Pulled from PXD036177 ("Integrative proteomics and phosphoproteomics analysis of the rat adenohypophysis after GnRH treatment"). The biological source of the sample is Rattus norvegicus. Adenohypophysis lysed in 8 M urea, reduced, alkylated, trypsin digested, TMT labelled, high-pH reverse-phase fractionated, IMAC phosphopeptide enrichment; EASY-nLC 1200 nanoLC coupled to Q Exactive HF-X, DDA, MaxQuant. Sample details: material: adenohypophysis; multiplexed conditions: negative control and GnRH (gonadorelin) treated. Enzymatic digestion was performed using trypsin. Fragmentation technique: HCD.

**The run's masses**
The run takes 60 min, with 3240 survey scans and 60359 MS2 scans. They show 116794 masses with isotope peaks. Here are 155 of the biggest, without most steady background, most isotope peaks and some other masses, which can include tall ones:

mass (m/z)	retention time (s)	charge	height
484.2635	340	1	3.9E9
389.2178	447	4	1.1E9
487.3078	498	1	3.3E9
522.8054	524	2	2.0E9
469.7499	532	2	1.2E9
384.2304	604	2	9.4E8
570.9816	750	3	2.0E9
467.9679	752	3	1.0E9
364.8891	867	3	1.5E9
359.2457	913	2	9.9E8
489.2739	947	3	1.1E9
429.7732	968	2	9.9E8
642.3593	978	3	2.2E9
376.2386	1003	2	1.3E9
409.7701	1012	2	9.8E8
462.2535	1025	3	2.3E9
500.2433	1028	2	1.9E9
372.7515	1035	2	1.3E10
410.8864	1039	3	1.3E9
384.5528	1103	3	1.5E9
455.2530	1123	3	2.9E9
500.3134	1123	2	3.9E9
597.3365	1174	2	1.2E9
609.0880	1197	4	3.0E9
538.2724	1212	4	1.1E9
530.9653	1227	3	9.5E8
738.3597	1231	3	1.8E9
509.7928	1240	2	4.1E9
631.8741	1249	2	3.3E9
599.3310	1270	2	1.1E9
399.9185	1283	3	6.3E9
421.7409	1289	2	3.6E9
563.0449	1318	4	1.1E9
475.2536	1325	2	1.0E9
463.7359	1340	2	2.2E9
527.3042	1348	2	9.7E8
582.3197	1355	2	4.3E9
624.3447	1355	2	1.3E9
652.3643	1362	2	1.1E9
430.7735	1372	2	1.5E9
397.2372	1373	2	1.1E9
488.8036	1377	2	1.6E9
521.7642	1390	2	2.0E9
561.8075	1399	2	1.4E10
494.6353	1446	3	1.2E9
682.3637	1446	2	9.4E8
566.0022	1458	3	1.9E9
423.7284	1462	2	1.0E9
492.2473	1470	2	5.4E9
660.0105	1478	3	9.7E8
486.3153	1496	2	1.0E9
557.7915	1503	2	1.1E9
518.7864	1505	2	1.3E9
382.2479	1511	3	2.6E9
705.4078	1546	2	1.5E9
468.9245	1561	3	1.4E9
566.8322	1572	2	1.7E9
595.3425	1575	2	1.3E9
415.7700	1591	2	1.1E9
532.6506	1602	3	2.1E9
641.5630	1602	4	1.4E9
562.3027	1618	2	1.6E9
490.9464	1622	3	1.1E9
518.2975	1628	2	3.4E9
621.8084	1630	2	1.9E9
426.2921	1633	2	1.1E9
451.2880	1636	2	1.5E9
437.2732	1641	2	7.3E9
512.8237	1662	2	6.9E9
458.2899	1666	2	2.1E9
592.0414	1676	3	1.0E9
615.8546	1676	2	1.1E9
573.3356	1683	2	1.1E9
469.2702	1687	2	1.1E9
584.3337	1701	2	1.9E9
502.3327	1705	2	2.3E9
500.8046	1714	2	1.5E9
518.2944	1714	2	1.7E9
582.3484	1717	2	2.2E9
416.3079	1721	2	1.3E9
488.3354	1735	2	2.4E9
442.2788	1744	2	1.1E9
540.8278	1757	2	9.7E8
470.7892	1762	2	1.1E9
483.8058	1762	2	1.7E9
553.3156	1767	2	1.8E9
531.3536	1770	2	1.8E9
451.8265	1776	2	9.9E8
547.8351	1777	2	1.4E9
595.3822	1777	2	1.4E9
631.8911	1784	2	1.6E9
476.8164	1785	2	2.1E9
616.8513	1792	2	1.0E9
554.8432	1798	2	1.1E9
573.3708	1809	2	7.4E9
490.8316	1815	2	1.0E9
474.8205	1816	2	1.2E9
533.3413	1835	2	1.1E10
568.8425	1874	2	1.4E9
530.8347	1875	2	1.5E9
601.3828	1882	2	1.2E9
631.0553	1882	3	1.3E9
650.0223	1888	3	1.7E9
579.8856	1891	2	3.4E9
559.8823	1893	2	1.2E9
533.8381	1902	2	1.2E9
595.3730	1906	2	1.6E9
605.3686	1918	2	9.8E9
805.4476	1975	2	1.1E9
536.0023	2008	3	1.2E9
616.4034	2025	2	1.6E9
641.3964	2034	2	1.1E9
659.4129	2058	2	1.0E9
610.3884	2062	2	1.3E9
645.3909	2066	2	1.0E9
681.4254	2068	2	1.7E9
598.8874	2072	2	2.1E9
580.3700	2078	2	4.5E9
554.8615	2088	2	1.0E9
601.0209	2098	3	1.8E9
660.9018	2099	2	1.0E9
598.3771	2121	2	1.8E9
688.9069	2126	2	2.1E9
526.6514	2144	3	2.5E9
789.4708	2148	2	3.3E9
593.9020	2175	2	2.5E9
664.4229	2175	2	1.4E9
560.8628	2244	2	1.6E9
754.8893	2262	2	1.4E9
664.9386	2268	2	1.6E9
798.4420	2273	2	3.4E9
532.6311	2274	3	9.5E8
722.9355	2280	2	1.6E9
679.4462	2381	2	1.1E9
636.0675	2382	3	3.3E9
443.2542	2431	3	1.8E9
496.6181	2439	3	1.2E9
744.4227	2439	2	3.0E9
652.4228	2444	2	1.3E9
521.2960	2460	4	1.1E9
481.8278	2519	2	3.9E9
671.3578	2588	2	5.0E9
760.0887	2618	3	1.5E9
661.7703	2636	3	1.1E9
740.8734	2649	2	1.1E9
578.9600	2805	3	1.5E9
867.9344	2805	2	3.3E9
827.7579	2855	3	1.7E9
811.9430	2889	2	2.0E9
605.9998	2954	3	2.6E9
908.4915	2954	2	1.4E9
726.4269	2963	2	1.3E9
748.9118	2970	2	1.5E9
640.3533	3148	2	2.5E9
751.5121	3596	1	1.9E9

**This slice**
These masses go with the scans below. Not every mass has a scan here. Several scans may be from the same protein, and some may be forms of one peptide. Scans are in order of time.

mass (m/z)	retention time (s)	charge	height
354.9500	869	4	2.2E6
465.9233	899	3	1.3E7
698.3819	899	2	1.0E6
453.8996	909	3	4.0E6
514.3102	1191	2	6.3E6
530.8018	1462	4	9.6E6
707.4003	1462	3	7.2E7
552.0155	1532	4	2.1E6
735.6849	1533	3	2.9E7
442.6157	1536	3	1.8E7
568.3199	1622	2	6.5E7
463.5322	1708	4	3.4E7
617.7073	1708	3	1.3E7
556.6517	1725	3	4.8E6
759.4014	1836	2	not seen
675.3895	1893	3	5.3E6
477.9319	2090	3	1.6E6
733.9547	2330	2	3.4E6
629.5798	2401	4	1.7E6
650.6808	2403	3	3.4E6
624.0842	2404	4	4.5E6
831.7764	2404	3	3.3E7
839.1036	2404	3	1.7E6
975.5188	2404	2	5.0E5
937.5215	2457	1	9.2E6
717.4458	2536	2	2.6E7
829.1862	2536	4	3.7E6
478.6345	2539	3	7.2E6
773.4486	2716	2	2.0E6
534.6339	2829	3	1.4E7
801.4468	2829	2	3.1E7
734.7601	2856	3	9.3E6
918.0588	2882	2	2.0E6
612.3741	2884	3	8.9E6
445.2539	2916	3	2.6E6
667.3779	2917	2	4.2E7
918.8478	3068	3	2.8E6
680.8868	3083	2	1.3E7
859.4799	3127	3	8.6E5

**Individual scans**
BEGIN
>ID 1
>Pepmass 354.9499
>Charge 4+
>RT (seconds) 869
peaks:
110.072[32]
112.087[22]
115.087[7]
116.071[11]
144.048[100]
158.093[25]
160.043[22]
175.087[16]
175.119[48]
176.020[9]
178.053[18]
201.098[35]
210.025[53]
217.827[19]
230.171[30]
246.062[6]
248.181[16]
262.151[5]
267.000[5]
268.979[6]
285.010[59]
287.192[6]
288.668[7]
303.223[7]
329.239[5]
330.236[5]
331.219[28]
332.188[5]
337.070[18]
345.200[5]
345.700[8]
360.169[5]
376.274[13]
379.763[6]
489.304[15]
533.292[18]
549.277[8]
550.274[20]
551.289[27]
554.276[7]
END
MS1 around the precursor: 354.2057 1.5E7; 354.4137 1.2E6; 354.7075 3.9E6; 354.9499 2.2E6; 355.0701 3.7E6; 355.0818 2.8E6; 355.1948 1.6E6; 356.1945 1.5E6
Interpretation: no reliable match

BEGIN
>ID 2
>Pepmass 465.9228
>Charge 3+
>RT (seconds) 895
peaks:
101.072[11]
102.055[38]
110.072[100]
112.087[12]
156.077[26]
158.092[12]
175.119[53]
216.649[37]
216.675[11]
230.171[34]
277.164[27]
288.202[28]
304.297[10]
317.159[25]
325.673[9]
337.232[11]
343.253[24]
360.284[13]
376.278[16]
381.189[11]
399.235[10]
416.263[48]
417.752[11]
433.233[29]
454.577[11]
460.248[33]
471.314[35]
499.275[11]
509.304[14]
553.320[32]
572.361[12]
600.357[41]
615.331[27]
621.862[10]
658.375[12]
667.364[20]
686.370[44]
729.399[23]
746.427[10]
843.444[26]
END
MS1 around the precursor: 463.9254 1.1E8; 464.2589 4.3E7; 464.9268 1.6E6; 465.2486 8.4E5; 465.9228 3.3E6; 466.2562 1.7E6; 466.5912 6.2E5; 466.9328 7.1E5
Interpretation: [TMT6plex]-LQEENHQLR
Assignment confidence: high, 99%
Assignments: 101.07 (imm. Q), 102.06 (imm. E), 110.07 (imm. H), 112.09 (imm. R-NH3), 158.09 (y1-NH3+), 175.12 (y1+), 230.17 (tag ion), 277.16 (y4++), 288.20 (y2+), 325.67 (y5-NH3++), 343.25 (b1+), 399.24 (y3-NH3+), 416.26 (y3+), 460.25 (parent-NH3+++), 471.31 (b2+), 553.32 (y4+), 572.36 (a3+), 600.36 (b3+), 667.36 (y5+), 729.40 (b4+), 843.44 (b5+)

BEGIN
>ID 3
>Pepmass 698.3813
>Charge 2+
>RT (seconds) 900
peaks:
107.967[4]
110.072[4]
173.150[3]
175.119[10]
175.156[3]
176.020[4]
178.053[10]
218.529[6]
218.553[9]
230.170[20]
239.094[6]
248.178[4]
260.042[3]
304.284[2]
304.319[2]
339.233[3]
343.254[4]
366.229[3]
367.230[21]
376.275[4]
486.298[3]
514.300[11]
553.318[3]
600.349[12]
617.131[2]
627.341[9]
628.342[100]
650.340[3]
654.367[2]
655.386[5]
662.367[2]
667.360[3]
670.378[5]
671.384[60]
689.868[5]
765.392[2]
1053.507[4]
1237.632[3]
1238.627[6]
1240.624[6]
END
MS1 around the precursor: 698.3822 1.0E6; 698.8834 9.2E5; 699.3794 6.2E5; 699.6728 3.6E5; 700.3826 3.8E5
The same neutral mass as scan 2, at another charge and at about the same time. Shared peaks include that scan's b1+, b3+, y1+, y4+ and y5+.
Interpretation: [TMT6plex]-LQEENHQLR
Assignment confidence: fairly high, 90%
Assignments: 110.07 (imm. H), 175.12 (y1+), 230.17 (tag ion), 343.25 (b1+), 553.32 (y4+), 600.35 (b3+), 650.34 (y5-NH3+), 667.36 (y5+), 689.87 (parent-NH3++), 1053.51 (y8+)

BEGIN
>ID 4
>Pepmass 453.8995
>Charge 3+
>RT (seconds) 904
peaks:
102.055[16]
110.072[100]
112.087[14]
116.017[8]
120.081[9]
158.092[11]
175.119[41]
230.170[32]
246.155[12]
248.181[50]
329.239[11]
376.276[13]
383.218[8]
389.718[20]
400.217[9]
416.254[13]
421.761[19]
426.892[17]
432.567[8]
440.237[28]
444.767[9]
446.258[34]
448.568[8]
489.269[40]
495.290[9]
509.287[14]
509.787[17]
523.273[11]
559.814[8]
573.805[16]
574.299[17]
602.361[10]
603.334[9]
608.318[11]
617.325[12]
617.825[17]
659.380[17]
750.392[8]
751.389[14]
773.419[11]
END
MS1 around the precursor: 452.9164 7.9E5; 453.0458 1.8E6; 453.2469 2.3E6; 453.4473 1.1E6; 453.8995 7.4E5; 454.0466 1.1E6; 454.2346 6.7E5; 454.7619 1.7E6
Interpretation: [TMT6plex]-VC[Carbamidomethyl]LGNM[Oxidation]GHAR
Assignment confidence: high, 99%
Assignments: 110.07 (imm. H), 112.09 (imm. R-NH3), 158.09 (y1-NH3+), 175.12 (y1+), 230.17 (tag ion), 246.16 (y2+), 329.24 (b1+), 383.22 (y3+), 432.57 (parent-CH4SO+++), 440.24 (y4+), 489.27 (b2+), 523.27 (y5-CH4SO+), 659.38 (b4+), 773.42 (b5+)

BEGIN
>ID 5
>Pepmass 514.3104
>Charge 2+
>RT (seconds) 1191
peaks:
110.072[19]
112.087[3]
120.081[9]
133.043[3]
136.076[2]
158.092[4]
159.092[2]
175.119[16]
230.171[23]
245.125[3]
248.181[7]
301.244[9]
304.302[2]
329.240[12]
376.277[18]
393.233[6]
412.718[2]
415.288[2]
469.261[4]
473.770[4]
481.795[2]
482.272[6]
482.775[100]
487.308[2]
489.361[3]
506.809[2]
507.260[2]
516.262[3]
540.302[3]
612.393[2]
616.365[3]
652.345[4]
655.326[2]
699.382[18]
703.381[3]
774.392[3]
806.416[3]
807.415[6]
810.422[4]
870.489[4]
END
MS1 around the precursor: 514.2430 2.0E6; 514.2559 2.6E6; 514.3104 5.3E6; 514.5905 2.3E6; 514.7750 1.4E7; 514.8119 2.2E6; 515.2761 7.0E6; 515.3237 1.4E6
Interpretation: [TMT6plex]-VPVSPSGR
Assignment confidence: low, 55%
Assignments: 112.09 (imm. R-NH3), 158.09 (y1-NH3+), 175.12 (y1+), 230.17 (tag ion), 301.24 (a1+), 329.24 (b1+), 612.39 (b4+), 699.38 (y7+)

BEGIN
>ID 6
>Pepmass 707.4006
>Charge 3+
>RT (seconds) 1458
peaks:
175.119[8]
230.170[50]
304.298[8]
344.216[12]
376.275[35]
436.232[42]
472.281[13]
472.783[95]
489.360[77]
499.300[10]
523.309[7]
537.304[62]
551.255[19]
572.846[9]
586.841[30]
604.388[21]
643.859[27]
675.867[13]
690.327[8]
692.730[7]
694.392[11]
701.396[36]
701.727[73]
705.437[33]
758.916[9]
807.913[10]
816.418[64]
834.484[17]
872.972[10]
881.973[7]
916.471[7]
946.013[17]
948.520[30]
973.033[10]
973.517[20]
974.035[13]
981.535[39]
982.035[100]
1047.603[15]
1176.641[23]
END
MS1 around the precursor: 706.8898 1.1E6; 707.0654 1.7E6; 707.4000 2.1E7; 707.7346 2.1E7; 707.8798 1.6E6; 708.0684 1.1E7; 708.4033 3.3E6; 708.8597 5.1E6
Interpretation: [TMT6plex]-NQK[TMT6plex]DEVNETDLK[TMT6plex]
Assignment confidence: high, 99%
Assignments: 230.17 (tag ion), 344.22 (b1+), 376.28 (y1+), 472.78 (b4++), 489.36 (y2+), 537.30 (b5++), 586.84 (b6++), 604.39 (y3+), 643.86 (b7++), 701.40 (parent-H2O+++), 701.73 (parent-NH3+++), 705.44 (y4+), 758.92 (b9++), 807.91 (b10-NH3++), 816.42 (b10++), 834.48 (y5+), 872.97 (b11++), 948.52 (y6+), 1047.60 (y7+), 1176.64 (y8+)

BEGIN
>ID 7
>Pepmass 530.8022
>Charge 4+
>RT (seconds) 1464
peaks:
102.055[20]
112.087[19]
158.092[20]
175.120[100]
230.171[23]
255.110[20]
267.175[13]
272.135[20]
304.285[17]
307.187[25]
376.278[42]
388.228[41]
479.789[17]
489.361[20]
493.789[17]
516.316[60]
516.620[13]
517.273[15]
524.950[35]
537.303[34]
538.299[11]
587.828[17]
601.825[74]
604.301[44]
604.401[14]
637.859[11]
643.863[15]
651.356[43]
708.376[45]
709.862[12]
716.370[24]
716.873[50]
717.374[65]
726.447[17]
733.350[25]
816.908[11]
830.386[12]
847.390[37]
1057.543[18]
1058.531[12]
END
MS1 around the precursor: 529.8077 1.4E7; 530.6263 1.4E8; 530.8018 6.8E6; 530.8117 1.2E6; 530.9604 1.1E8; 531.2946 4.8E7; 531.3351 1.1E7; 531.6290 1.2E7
The same neutral mass as scan 6, at another charge and at about the same time. The peaks in common include that scan's b5++, b7++, y1+ and y2+.
Interpretation: [TMT6plex]-NQK[TMT6plex]DEVNETDLK[TMT6plex]
Assignment confidence: fairly high, 90%
Assignments: 102.06 (imm. E), 230.17 (tag ion), 376.28 (y1+), 489.36 (y2+), 537.30 (b5++), 643.86 (b7++), 708.38 (b8++)
Probably co-isolated: [TMT6plex]-FRPLNESEVNR, charge 3, m/z 530.63; its peaks: 175.12 (y1+), 388.23 (y3+), 517.27 (y4+), 733.35 (y6+), 847.39 (y7+)

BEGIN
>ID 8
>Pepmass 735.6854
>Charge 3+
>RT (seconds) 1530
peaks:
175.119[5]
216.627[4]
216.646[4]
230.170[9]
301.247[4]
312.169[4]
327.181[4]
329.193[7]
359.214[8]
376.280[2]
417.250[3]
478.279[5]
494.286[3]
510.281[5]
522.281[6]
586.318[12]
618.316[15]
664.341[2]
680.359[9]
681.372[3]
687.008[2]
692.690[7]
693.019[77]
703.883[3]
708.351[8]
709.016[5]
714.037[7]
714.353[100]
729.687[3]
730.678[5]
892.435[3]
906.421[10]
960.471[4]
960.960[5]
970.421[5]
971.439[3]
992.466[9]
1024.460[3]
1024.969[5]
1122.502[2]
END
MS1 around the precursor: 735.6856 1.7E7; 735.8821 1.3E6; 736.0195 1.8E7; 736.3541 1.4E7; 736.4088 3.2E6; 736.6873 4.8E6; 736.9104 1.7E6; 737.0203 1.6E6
Interpretation: [TMT6plex]-EYWM[Oxidation]DSEGEM[Oxidation]K[TMT6plex]PGR
Assignment confidence: high, 99%
Assignments: 175.12 (y1+), 230.17 (tag ion), 312.17 (y3-NH3+), 329.19 (y3+), 359.21 (b1+), 417.25 (y5++), 478.28 (y7-CH4SO++), 494.29 (a2+), 510.28 (y7++), 522.28 (b2+), 586.32 (y9-CH4SO++), 618.32 (y9++), 680.36 (a3+), 708.35 (b3+), 714.35 (parent-CH4SO+++), 729.69 (parent-H2O+++), 906.42 (b5-CH4SO+), 970.42 (b5+), 1122.50 (b7-CH4SO+)

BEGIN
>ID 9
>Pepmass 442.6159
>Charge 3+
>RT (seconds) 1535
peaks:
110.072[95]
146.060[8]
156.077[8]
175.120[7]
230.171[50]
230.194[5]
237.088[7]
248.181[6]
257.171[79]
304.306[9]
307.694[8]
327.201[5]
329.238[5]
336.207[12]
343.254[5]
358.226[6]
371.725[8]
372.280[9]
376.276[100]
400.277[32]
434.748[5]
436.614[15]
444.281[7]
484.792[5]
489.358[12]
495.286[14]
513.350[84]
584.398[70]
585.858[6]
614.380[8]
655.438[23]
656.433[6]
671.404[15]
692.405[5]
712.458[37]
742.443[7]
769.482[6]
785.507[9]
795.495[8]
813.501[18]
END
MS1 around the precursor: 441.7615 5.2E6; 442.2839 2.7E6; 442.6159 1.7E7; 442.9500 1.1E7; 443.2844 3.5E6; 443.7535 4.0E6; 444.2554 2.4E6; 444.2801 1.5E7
Interpretation: [TMT6plex]-GLLAAGTHK[TMT6plex]
Assignment confidence: high, 99%
Assignments: 110.07 (imm. H), 230.17 (tag ion), 257.17 (y2++), 307.69 (y3++), 327.20 (y4-H2O++), 336.21 (y4++), 371.73 (y5++), 372.28 (a2+), 376.28 (y1+), 400.28 (b2+), 436.61 (parent-H2O+++), 584.40 (b4+), 614.38 (y3+), 655.44 (b5+), 671.40 (y4+), 712.46 (b6+), 742.44 (y5+), 785.51 (a7+), 795.50 (b7-H2O+), 813.50 (b7+)

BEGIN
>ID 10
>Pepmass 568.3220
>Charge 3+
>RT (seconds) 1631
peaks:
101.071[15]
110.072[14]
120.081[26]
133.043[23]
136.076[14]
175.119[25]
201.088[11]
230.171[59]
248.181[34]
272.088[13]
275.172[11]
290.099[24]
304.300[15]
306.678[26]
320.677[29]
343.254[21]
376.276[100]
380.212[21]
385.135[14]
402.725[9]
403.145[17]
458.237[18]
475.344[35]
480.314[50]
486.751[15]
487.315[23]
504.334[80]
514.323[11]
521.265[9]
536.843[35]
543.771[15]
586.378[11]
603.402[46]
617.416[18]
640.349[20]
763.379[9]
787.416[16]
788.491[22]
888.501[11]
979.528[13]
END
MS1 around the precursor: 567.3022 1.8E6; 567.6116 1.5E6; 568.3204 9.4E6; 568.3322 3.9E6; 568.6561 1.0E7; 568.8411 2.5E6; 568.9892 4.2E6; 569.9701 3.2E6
Interpretation: [TMT6plex]-IHC[Carbamidomethyl]FQGNIQK[TMT6plex]
Assignment confidence: high, 99%
Assignments: 101.07 (imm. Q), 110.07 (imm. H), 120.08 (imm. F), 133.04 (imm. C(cam)), 230.17 (tag ion), 320.68 (b3++), 343.25 (b1+), 376.28 (y1+), 458.24 (b5++), 480.31 (b2+), 486.75 (b6++), 487.32 (y2-NH3+), 504.33 (y2+), 543.77 (b7++), 617.42 (y3+), 640.35 (b3+), 787.42 (b4+), 788.49 (y5+)

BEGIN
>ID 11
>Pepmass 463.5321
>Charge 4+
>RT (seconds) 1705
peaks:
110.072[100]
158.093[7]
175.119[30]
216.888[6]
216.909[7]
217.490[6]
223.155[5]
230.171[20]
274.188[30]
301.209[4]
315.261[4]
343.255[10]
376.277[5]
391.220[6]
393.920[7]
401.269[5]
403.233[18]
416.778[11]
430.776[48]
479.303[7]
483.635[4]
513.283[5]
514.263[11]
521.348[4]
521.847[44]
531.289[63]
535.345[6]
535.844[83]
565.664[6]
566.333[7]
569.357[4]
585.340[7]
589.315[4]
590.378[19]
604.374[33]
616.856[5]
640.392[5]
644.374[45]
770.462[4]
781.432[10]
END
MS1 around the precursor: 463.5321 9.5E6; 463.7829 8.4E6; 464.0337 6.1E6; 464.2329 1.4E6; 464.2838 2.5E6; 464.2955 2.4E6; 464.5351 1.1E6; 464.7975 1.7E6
Interpretation: [TMT6plex]-IC[Carbamidomethyl]K[TMT6plex]PLHIQEVR
Assignment confidence: high, 99%
Assignments: 110.07 (imm. H), 158.09 (y1-NH3+), 175.12 (y1+), 230.17 (tag ion), 274.19 (y2+), 315.26 (a1+), 343.26 (b1+), 391.22 (y6++), 403.23 (y3+), 430.78 (b3++), 479.30 (b4++), 483.64 (b8+++), 513.28 (y4-H2O+), 514.26 (y4-NH3+), 531.29 (y4+), 535.84 (b5++), 604.37 (b6++), 644.37 (y5+), 781.43 (y6+)

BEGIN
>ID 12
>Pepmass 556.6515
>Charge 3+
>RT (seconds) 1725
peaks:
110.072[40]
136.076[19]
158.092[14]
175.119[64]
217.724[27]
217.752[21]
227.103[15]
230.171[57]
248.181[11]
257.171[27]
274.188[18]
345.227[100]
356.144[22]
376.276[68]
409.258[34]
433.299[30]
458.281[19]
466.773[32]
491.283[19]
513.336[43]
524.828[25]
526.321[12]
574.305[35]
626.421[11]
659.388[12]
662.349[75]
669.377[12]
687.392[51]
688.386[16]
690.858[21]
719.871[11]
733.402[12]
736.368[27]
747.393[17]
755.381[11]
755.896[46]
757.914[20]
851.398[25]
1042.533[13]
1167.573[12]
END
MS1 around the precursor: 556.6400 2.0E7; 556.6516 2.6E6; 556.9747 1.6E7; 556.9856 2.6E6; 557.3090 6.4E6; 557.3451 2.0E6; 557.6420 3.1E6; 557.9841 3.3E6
Interpretation: [TMT6plex]-EAGSIPEELHK[TMT6plex]
Assignment confidence: high, 99%
Assignments: 110.07 (imm. H), 230.17 (tag ion), 257.17 (y2++), 356.14 (internal PEE), 376.28 (y1+), 491.28 (y6++), 513.34 (y2+), 574.31 (b4+), 626.42 (y3+), 669.38 (b5-H2O+), 687.39 (b5+), 1042.53 (b8+)

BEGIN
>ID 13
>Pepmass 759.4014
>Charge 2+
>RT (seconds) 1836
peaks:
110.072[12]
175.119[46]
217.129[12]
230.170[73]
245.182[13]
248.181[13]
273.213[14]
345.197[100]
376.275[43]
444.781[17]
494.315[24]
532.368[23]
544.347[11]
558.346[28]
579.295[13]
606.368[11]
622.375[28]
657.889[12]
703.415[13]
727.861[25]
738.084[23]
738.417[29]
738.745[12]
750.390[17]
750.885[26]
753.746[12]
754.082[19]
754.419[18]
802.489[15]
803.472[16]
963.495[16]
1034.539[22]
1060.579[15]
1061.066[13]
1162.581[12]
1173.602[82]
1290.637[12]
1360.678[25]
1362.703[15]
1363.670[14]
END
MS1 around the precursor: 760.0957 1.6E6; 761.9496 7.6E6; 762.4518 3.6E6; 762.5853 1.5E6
Interpretation: [TMT6plex]-DPNC[Carbamidomethyl]VGTVLASR
Assignment confidence: low, 60%
Assignments: 175.12 (y1+), 230.17 (tag ion), 345.20 (b1+), 703.42 (y7+), 750.39 (parent-H2O++), 750.89 (parent-NH3++), 802.49 (y8+), 1173.60 (y11+)

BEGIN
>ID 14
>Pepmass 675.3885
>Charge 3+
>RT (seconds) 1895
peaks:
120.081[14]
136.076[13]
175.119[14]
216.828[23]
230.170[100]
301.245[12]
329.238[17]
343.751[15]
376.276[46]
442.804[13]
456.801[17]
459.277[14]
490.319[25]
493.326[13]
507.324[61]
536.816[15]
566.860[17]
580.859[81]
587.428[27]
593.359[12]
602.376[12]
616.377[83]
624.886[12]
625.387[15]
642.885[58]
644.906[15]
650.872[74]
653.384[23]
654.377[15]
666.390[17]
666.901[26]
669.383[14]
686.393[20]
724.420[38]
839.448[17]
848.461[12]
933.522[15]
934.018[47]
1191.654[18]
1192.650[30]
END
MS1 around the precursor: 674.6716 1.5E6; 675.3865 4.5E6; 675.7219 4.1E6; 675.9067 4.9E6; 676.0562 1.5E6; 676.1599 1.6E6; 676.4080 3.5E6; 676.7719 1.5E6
Interpretation: none found

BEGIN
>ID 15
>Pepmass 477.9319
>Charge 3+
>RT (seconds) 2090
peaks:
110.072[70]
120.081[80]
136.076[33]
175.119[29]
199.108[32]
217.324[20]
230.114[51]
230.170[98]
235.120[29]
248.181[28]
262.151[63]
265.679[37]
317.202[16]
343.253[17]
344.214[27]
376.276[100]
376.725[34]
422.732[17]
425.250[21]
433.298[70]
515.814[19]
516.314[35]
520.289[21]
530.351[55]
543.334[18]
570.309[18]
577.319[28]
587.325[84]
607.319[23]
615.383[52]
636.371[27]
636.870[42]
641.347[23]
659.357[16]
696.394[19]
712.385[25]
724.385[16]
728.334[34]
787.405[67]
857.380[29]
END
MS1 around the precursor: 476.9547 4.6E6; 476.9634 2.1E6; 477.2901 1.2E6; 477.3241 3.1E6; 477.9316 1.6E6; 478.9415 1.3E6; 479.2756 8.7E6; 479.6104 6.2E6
Interpretation: [TMT6plex]-NPEAALSPTFR
Assignment confidence: high, 99%
Assignments: 120.08 (imm. F), 175.12 (y1+), 230.17 (tag ion), 344.21 (b1+), 520.29 (y4+), 570.31 (b3+), 607.32 (y5+), 641.35 (b4+), 712.39 (b5+)

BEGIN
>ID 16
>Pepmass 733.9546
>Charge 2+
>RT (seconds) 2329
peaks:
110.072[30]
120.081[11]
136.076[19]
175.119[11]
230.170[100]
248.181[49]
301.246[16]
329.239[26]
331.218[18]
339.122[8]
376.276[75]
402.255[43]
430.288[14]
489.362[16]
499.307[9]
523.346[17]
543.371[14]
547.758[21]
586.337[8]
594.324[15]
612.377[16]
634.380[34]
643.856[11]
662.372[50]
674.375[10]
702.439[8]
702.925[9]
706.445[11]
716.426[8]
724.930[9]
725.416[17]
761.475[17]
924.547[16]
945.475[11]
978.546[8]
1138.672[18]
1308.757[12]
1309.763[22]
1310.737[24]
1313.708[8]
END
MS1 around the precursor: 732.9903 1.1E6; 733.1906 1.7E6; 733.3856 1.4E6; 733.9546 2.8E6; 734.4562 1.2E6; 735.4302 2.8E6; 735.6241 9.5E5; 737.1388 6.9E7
Interpretation: [TMT6plex]-VTLYGSQIK[TMT6plex]
Assignment confidence: high, 99%
Assignments: 136.08 (imm. Y), 230.17 (tag ion), 301.25 (a1+), 329.24 (b1+), 376.28 (y1+), 430.29 (b2+), 489.36 (y2+), 543.37 (b3+), 706.45 (b4+), 761.48 (y5+), 924.55 (y6+), 978.55 (b7+), 1138.67 (y8+)

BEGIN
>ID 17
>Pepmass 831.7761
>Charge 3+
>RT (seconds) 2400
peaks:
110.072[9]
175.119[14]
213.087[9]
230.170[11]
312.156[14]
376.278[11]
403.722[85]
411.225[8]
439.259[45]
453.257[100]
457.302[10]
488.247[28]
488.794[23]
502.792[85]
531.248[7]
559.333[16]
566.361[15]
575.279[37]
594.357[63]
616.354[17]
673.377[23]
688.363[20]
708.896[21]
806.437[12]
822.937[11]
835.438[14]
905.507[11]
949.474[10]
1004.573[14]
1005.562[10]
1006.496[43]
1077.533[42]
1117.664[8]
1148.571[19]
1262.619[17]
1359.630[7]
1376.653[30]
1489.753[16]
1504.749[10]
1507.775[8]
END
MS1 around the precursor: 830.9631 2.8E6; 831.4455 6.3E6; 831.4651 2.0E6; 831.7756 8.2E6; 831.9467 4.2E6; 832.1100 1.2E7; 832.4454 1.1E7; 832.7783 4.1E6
Interpretation: [TMT6plex]-VAGHPDVVINNAAGNFISPSER
Assignment confidence: high, 99%
Assignments: 110.07 (imm. H), 175.12 (y1+), 213.09 (internal PD), 230.17 (tag ion), 312.16 (internal PDV), 403.72 (b6++), 411.23 (internal PDVV), 453.26 (b7++), 457.30 (b3+), 488.25 (y4+), 502.79 (b8++), 559.33 (b9++), 566.36 (a4+), 575.28 (y5+), 594.36 (b4+), 616.35 (b10++), 673.38 (b11++), 688.36 (y6+), 708.90 (b12++), 806.44 (b6+), 835.44 (y7+), 905.51 (b7+), 949.47 (y8+), 1004.57 (b8+), 1006.50 (y9+), 1077.53 (y10+), 1117.66 (b9+), 1148.57 (y11+), 1262.62 (y12+), 1359.63 (y13-NH3+), 1376.65 (y13+), 1489.75 (y14+)

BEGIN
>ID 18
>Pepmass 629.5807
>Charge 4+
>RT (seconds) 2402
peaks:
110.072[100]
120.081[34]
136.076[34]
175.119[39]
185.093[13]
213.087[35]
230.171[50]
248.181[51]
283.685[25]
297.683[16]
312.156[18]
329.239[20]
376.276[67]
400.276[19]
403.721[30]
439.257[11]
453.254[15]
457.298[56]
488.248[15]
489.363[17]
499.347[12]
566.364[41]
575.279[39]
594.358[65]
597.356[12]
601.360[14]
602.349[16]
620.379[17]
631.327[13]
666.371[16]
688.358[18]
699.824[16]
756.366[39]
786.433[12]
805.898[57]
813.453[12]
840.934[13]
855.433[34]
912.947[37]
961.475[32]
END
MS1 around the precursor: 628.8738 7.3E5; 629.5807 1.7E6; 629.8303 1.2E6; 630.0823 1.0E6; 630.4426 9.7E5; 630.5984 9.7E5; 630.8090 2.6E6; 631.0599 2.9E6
Interpretation: no peptide assigned

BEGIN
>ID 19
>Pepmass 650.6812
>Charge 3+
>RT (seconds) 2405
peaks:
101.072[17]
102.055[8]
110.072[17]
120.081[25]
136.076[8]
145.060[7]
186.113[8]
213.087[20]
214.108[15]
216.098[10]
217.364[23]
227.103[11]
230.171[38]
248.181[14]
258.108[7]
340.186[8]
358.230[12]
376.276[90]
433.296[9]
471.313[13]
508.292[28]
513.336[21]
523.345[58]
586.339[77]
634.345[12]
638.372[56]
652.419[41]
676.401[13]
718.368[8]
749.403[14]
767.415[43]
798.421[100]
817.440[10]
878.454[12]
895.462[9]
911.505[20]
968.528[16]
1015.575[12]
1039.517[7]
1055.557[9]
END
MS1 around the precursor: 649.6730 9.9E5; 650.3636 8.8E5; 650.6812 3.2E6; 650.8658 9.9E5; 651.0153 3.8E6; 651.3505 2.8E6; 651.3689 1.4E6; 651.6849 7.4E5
Interpretation: [TMT6plex]-QIDPDLGSQEDFK[TMT6plex]
Assignment confidence: high, 99%
Assignments: 101.07 (imm. Q), 102.06 (imm. E), 120.08 (imm. F), 145.06 (internal GS), 213.09 (internal DP), 216.10 (internal SQ), 230.17 (tag ion), 258.11 (internal QE), 358.23 (b1+), 376.28 (y1+), 471.31 (b2+), 523.35 (y2+), 586.34 (b3+), 638.37 (y3+), 749.40 (y4-H2O+), 767.42 (y4+), 798.42 (b5+), 878.45 (y5-NH3+), 911.51 (b6+), 968.53 (b7+), 1039.52 (y7+), 1055.56 (b8+)

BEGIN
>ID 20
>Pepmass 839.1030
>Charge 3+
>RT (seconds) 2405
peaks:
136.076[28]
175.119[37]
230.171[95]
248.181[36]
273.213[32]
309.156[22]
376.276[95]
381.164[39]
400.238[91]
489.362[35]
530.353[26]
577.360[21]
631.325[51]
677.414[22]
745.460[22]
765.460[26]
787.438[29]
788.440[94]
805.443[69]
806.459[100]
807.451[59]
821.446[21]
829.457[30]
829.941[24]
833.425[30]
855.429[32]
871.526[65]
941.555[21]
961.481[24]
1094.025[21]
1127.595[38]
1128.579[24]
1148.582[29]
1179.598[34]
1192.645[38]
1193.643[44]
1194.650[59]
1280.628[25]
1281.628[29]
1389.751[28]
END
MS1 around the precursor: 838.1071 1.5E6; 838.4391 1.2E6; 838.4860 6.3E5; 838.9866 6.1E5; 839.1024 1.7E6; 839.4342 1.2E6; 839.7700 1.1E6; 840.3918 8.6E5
Interpretation: [TMT6plex]-VAGHPDVVINNAAGNFISPSER with a sodium ion in place of a proton (+21.982 Da) (unlocalised)
Assignment confidence: very low, 30%
Assignments: 175.12 (y1+), 230.17 (tag ion), 829.94 (b15++), 833.43 (parent-NH3+++), 855.43 (y16++), 961.48 (y18++), 1094.03 (y21++)

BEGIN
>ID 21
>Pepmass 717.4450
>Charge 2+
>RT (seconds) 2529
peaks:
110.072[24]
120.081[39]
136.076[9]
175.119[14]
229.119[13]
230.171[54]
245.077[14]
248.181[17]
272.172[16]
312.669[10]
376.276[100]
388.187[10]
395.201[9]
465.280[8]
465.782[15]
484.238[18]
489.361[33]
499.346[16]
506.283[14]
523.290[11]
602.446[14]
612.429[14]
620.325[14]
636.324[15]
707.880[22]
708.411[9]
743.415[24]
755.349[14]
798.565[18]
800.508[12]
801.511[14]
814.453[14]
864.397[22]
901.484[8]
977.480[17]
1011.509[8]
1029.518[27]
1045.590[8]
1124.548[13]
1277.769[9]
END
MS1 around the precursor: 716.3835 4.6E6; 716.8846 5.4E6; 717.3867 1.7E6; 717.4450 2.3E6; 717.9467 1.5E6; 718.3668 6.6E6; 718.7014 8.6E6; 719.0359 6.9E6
Interpretation: [TMT6plex]-SMSTPVILK[TMT6plex]
Assignment confidence: high, 99%
Assignments: 230.17 (tag ion), 376.28 (y1+), 489.36 (y2+), 602.45 (y3+), 636.32 (b4+), 798.57 (y5+)

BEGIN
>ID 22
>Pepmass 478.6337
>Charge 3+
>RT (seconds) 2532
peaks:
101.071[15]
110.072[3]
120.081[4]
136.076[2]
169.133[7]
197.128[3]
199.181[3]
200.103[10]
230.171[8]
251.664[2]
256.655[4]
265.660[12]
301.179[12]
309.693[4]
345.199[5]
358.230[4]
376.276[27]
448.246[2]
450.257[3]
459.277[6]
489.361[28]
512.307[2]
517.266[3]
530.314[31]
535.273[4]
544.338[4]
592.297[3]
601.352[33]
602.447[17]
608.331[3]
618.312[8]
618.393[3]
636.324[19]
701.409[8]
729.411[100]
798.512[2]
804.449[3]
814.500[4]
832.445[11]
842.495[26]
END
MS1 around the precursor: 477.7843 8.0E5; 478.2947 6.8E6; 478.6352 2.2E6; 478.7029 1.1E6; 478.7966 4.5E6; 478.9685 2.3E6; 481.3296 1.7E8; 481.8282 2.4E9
The same neutral mass as scan 21, at another charge and at about the same time. The peaks in common include that scan's b4+, y1+, y2+ and y3+.
Interpretation: [TMT6plex]-SMSTPVILK[TMT6plex]
Assignment confidence: high, 99%
Assignments: 230.17 (tag ion), 376.28 (y1+), 448.25 (b2+), 489.36 (y2+), 517.27 (b3-H2O+), 535.27 (b3+), 602.45 (y3+), 608.33 (a4+), 618.31 (b4-H2O+), 636.32 (b4+), 804.45 (a6+), 832.45 (b6+)

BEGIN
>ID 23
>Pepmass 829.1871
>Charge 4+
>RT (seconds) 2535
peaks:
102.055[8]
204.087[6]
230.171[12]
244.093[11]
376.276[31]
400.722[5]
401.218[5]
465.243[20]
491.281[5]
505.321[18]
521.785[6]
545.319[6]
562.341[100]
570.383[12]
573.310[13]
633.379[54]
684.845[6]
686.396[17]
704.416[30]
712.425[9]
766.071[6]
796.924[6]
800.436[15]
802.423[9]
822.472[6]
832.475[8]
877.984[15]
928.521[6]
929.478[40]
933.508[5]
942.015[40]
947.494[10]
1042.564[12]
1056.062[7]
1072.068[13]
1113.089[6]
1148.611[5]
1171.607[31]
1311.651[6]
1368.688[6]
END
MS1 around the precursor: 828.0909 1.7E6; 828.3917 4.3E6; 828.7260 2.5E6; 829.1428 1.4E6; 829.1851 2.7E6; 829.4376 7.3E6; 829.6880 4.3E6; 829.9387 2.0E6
Interpretation: [TMT6plex]-DVELNELEPEK[TMT6plex]QPMNAADGAAAGEK[TMT6plex]
Assignment confidence: high, 99%
Assignments: 102.06 (imm. E), 230.17 (tag ion), 244.09 (internal NE), 376.28 (y1+), 505.32 (y2+), 545.32 (a3+), 562.34 (y3+), 573.31 (b3+), 633.38 (y4+), 686.40 (b4+), 704.42 (y5+), 712.43 (internal PEK[TMT6plex]Q), 800.44 (b5+), 832.48 (y7+), 877.98 (b11++), 929.48 (b6+), 933.51 (b12-NH3++), 942.02 (b12++), 947.49 (y8+), 1042.56 (b7+), 1056.06 (b14++), 1072.07 (y17++), 1113.09 (b15++), 1148.61 (b16++), 1171.61 (b8+)

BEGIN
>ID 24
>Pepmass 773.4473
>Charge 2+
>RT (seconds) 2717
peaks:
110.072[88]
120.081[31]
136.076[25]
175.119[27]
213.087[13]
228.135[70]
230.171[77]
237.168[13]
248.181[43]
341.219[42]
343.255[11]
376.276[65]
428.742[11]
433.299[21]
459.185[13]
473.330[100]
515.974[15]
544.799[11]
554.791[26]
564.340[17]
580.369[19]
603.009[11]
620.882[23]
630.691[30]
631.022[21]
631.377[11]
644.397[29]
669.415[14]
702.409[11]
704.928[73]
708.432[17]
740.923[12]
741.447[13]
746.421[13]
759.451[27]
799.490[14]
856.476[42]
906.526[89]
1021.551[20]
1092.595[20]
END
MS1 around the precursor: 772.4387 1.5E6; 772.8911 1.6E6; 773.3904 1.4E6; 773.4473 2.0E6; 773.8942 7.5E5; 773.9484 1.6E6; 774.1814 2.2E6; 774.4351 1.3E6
Interpretation: VQLLADPTGAFGK[TMT6plex]
Assignment confidence: high, 99%
Assignments: 120.08 (imm. F), 228.14 (b2+), 230.17 (tag ion), 341.22 (b3+), 376.28 (y1+), 433.30 (y2+), 580.37 (y3+), 708.43 (y5+), 906.53 (y7+), 1021.55 (y8+), 1092.60 (y9+)

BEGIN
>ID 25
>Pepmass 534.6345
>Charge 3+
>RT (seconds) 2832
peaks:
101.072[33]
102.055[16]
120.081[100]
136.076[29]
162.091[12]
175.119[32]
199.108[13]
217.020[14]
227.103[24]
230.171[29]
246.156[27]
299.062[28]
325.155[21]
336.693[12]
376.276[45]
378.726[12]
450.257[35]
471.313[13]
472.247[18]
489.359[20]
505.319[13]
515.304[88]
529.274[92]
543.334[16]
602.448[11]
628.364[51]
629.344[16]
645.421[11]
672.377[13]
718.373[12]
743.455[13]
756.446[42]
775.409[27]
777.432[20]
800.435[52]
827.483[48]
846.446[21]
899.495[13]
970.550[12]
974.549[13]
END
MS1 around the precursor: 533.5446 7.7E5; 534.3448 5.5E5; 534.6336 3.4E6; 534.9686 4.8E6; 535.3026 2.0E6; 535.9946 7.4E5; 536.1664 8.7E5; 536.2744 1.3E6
Interpretation: [TMT6plex]-IGDLQAFVGPEAR
Assignment confidence: high, 99%
Assignments: 101.07 (imm. Q), 102.06 (imm. E), 120.08 (imm. F), 175.12 (y1+), 199.11 (internal PE-CO), 227.10 (internal PE), 230.17 (tag ion), 246.16 (y2+), 472.25 (y4+), 515.30 (b3+), 529.27 (y5+), 756.45 (b5+), 775.41 (y7+), 827.48 (b6+), 846.45 (y8+), 974.55 (b7+)

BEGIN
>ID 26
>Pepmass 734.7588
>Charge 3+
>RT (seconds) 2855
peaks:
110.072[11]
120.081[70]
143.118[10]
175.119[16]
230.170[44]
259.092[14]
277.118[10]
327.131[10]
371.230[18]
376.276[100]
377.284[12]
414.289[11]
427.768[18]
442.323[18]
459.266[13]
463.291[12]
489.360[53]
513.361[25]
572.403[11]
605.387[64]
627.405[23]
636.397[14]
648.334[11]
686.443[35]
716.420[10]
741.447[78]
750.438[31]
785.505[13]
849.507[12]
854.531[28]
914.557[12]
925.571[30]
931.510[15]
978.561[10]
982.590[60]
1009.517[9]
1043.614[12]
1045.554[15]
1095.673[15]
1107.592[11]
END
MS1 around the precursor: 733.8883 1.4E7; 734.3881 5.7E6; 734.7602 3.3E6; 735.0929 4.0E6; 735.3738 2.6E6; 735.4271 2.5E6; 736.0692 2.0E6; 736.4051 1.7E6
Interpretation: [TMT6plex]-LAVNNIAGIEEVNM[Oxidation]IK[TMT6plex]
Assignment confidence: high, 99%
Assignments: 230.17 (tag ion), 259.09 (internal EE), 376.28 (y1+), 414.29 (b2+), 489.36 (y2+), 513.36 (b3+), 627.41 (b4+), 636.40 (y3+), 686.44 (y4-CH4SO+), 741.45 (b5+), 750.44 (y4+), 785.51 (y5-CH4SO+), 849.51 (y5+), 854.53 (b6+), 914.56 (y6-CH4SO+), 925.57 (b7+), 978.56 (y6+), 982.59 (b8+), 1095.67 (b9+), 1107.59 (y7+)

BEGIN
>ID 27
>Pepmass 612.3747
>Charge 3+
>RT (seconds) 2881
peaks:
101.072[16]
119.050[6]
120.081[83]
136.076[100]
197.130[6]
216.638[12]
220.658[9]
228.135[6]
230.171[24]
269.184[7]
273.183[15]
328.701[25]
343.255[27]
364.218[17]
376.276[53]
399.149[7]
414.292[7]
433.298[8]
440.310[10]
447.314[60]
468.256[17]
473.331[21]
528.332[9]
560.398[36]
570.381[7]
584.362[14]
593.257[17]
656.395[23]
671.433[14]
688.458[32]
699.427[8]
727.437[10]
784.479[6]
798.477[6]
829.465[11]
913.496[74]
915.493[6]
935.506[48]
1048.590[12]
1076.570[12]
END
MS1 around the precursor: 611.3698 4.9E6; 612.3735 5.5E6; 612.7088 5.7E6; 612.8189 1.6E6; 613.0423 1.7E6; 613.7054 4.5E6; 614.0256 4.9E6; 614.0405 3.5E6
Interpretation: [TMT6plex]-LPPPGEDLVQLAK[TMT6plex]
Assignment confidence: high, 99%
Assignments: 101.07 (imm. Q), 230.17 (tag ion), 343.26 (b1+), 376.28 (y1+), 399.15 (internal PGED), 440.31 (b2+), 447.31 (y2+), 560.40 (y3+), 593.26 (internal PPPGED), 671.43 (y4-NH3+), 688.46 (y4+), 935.51 (b7+), 1048.59 (b8+)

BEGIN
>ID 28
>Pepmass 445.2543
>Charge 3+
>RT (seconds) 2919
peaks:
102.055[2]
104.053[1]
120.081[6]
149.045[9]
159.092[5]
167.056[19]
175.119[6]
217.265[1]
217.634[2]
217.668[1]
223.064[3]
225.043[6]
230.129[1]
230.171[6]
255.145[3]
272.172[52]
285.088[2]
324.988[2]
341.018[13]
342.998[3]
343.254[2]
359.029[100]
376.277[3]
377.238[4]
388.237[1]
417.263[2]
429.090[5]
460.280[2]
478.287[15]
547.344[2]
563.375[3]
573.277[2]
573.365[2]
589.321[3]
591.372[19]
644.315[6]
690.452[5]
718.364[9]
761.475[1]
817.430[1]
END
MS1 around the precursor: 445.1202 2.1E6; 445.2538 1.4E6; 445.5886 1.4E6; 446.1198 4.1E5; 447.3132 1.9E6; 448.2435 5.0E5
Interpretation: [TMT6plex]-FTLVAWDPR
Assignment confidence: high, 99%
Assignments: 120.08 (imm. F), 159.09 (imm. W), 175.12 (y1+), 230.17 (tag ion), 255.15 (y2-NH3+), 272.17 (y2+), 377.24 (b1+), 460.28 (b2-H2O+), 478.29 (b2+), 563.38 (a3+), 573.28 (y4+), 573.37 (b3-H2O+), 591.37 (b3+), 644.32 (y5+), 761.48 (b5+)

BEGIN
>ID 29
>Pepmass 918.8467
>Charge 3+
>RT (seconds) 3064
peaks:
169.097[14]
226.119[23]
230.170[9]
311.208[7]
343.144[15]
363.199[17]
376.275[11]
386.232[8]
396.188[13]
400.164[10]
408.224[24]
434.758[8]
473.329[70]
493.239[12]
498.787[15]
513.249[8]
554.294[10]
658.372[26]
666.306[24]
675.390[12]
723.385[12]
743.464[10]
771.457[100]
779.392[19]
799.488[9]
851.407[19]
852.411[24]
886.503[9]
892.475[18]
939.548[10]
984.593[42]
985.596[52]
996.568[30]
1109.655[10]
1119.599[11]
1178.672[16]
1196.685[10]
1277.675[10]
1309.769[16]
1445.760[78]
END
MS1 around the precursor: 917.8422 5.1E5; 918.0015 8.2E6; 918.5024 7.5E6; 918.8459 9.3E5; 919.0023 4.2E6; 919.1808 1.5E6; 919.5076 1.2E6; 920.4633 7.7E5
Interpretation: [TMT6plex]-VGASNLPAGISLPASANLLLSTDSTR
Assignment confidence: high, 99%
Assignments: 169.10 (internal PA), 226.12 (internal PAG), 230.17 (tag ion), 363.20 (y3+), 554.29 (internal PASANL), 658.37 (b5+), 666.31 (y6+), 723.39 (y14++), 743.46 (a6+), 771.46 (b6+), 779.39 (y7+), 892.48 (y8+), 939.55 (b8+), 996.57 (b9+), 1109.66 (b10+), 1119.60 (y10+), 1178.67 (b11-H2O+), 1196.69 (b11+), 1277.68 (y12+), 1309.77 (b12+), 1445.76 (y14+)

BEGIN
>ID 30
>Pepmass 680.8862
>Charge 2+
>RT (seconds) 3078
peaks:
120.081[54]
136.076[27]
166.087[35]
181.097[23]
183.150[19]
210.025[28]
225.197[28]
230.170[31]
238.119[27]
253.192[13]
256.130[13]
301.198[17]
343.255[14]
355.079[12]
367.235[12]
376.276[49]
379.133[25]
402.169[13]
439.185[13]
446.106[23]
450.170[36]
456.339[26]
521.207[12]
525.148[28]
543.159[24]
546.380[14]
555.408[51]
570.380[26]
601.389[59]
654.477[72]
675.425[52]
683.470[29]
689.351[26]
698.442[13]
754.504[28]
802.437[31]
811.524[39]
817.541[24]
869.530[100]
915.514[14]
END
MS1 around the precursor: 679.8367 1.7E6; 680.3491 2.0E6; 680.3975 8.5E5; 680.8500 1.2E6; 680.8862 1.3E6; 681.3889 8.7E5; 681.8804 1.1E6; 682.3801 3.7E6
Interpretation: [TMT6plex]-VQLLADPTGAF
Assignment confidence: high, 98%
Assignments: 120.08 (imm. F), 166.09 (y1+), 230.17 (tag ion), 238.12 (internal PTG-H2O), 256.13 (internal PTG), 570.38 (b3+), 683.47 (b4+), 754.50 (b5+), 869.53 (b6+)

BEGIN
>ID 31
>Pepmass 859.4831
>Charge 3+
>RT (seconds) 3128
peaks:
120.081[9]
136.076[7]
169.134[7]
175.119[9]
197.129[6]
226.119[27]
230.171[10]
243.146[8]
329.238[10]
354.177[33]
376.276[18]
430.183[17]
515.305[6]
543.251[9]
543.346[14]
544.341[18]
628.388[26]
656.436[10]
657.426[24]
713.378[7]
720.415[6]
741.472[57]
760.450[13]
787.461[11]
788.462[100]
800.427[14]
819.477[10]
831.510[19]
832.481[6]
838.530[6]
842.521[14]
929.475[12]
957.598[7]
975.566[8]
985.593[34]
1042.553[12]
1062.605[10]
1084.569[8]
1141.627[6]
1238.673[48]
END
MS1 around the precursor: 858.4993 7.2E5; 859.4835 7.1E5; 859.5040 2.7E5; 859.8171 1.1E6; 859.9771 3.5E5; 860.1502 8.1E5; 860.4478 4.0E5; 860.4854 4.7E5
Interpretation: [TMT6plex]-DLGLLPFPQQPVLESPQLAER
Assignment confidence: high, 99%
Assignments: 120.08 (imm. F), 175.12 (y1+), 230.17 (tag ion), 354.18 (internal PQQ), 515.31 (b3+), 628.39 (b4+), 741.47 (b5+), 800.43 (y7+), 838.53 (b6+), 929.48 (y8+), 957.60 (a7+), 985.59 (b7+), 1042.55 (y9+), 1141.63 (y10+), 1238.67 (y11+)

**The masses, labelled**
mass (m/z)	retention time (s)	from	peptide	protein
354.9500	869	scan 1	not assigned	-
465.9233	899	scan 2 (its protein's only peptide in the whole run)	[TMT6plex]-LQEENHQLR	Rufy2 (rests on one peptide)
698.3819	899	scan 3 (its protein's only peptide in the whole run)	[TMT6plex]-LQEENHQLR	Rufy2 (rests on one peptide)
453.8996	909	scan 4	[TMT6plex]-VC[Carbamidomethyl]LGNM[Oxidation]GHAR	Ift140
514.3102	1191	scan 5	[TMT6plex]-VPVSPSGR (uncertain)	Ift140, if the peptide is right
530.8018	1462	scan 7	[TMT6plex]-NQK[TMT6plex]DEVNETDLK[TMT6plex]	Slc3a2
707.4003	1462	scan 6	[TMT6plex]-NQK[TMT6plex]DEVNETDLK[TMT6plex]	Slc3a2
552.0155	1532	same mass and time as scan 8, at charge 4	[TMT6plex]-EYWM[Oxidation]DSEGEM[Oxidation]K[TMT6plex]PGR	Sub1
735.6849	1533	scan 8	[TMT6plex]-EYWM[Oxidation]DSEGEM[Oxidation]K[TMT6plex]PGR	Sub1
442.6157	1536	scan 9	[TMT6plex]-GLLAAGTHK[TMT6plex]	Ift140
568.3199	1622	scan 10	[TMT6plex]-IHC[Carbamidomethyl]FQGNIQK[TMT6plex]	Ift140
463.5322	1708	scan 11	[TMT6plex]-IC[Carbamidomethyl]K[TMT6plex]PLHIQEVR	Acot9
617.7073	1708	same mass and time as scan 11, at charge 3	[TMT6plex]-IC[Carbamidomethyl]K[TMT6plex]PLHIQEVR	Acot9
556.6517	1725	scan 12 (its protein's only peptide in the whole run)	[TMT6plex]-EAGSIPEELHK[TMT6plex]	Fto (rests on one peptide)
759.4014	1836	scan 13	[TMT6plex]-DPNC[Carbamidomethyl]VGTVLASR (uncertain)	Dazap1, if the peptide is right
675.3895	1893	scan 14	not assigned	-
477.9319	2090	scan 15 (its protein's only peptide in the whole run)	[TMT6plex]-NPEAALSPTFR	Mettl3 (rests on one peptide)
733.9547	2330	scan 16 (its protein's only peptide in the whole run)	[TMT6plex]-VTLYGSQIK[TMT6plex]	Xpo6 (rests on one peptide)
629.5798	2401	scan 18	not assigned	-
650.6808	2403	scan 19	[TMT6plex]-QIDPDLGSQEDFK[TMT6plex]	Slc3a2
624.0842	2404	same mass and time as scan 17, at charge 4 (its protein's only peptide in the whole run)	[TMT6plex]-VAGHPDVVINNAAGNFISPSER	Decr1 (rests on one peptide)
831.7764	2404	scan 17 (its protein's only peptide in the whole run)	[TMT6plex]-VAGHPDVVINNAAGNFISPSER	Decr1 (rests on one peptide)
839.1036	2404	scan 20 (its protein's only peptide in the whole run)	[TMT6plex]-VAGHPDVVINNAAGNFISPSER with a sodium ion in place of a proton (+21.982 Da); the site is not settled (only a guess)	Decr1, if the peptide is right (rests on one peptide)
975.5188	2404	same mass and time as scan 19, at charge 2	[TMT6plex]-QIDPDLGSQEDFK[TMT6plex]	Slc3a2
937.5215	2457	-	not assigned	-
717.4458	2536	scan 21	[TMT6plex]-SMSTPVILK[TMT6plex]	Acot9
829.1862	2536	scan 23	[TMT6plex]-DVELNELEPEK[TMT6plex]QPMNAADGAAAGEK[TMT6plex]	Slc3a2
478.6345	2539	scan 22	[TMT6plex]-SMSTPVILK[TMT6plex]	Acot9
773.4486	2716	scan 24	VQLLADPTGAFGK[TMT6plex]	Prdx5
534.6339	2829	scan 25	[TMT6plex]-IGDLQAFVGPEAR	Slc3a2
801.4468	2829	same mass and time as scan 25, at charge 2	[TMT6plex]-IGDLQAFVGPEAR	Slc3a2
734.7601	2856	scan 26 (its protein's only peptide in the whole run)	[TMT6plex]-LAVNNIAGIEEVNM[Oxidation]IK[TMT6plex]	Btf3l4 (rests on one peptide)
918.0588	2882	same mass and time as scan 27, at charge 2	[TMT6plex]-LPPPGEDLVQLAK[TMT6plex]	Ift140
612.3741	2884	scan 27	[TMT6plex]-LPPPGEDLVQLAK[TMT6plex]	Ift140
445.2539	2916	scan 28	[TMT6plex]-FTLVAWDPR	Bphl
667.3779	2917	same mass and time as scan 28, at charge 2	[TMT6plex]-FTLVAWDPR	Bphl
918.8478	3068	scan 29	[TMT6plex]-VGASNLPAGISLPASANLLLSTDSTR	Slc3a2
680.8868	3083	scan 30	[TMT6plex]-VQLLADPTGAF	Prdx5
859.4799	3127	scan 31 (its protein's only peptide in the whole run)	[TMT6plex]-DLGLLPFPQQPVLESPQLAER	Lrig2 (rests on one peptide)

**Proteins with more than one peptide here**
- Scans 4, 9, 10 and 27: 4 peptides of Intraflagellar transport protein 140 homolog (Ift140, F1LY69). These scans cover residues 159-171, 337-345, 823-832 and 991-1000 of its 1463 residues. Scan 5 may belong here too.
- Scans 6, 7, 19, 23, 25 and 29: 5 peptides of Amino acid transporter heavy chain SLC3A2 (Slc3a2, Q794F9). These scans cover residues 11-35, 120-132, 160-184 and 472-497 of its 527 residues.
- Scans 11, 21 and 22: 2 peptides of Acyl-CoA thioesterase 9 (Acot9, F7ETS0). These scans cover residues 30-40 and 430-438 of its 445 residues.
- Scans 24 and 30: 2 peptides of Peroxiredoxin-5, mitochondrial (Prdx5, Q9R063). These scans cover residues 146-158 of its 213 residues.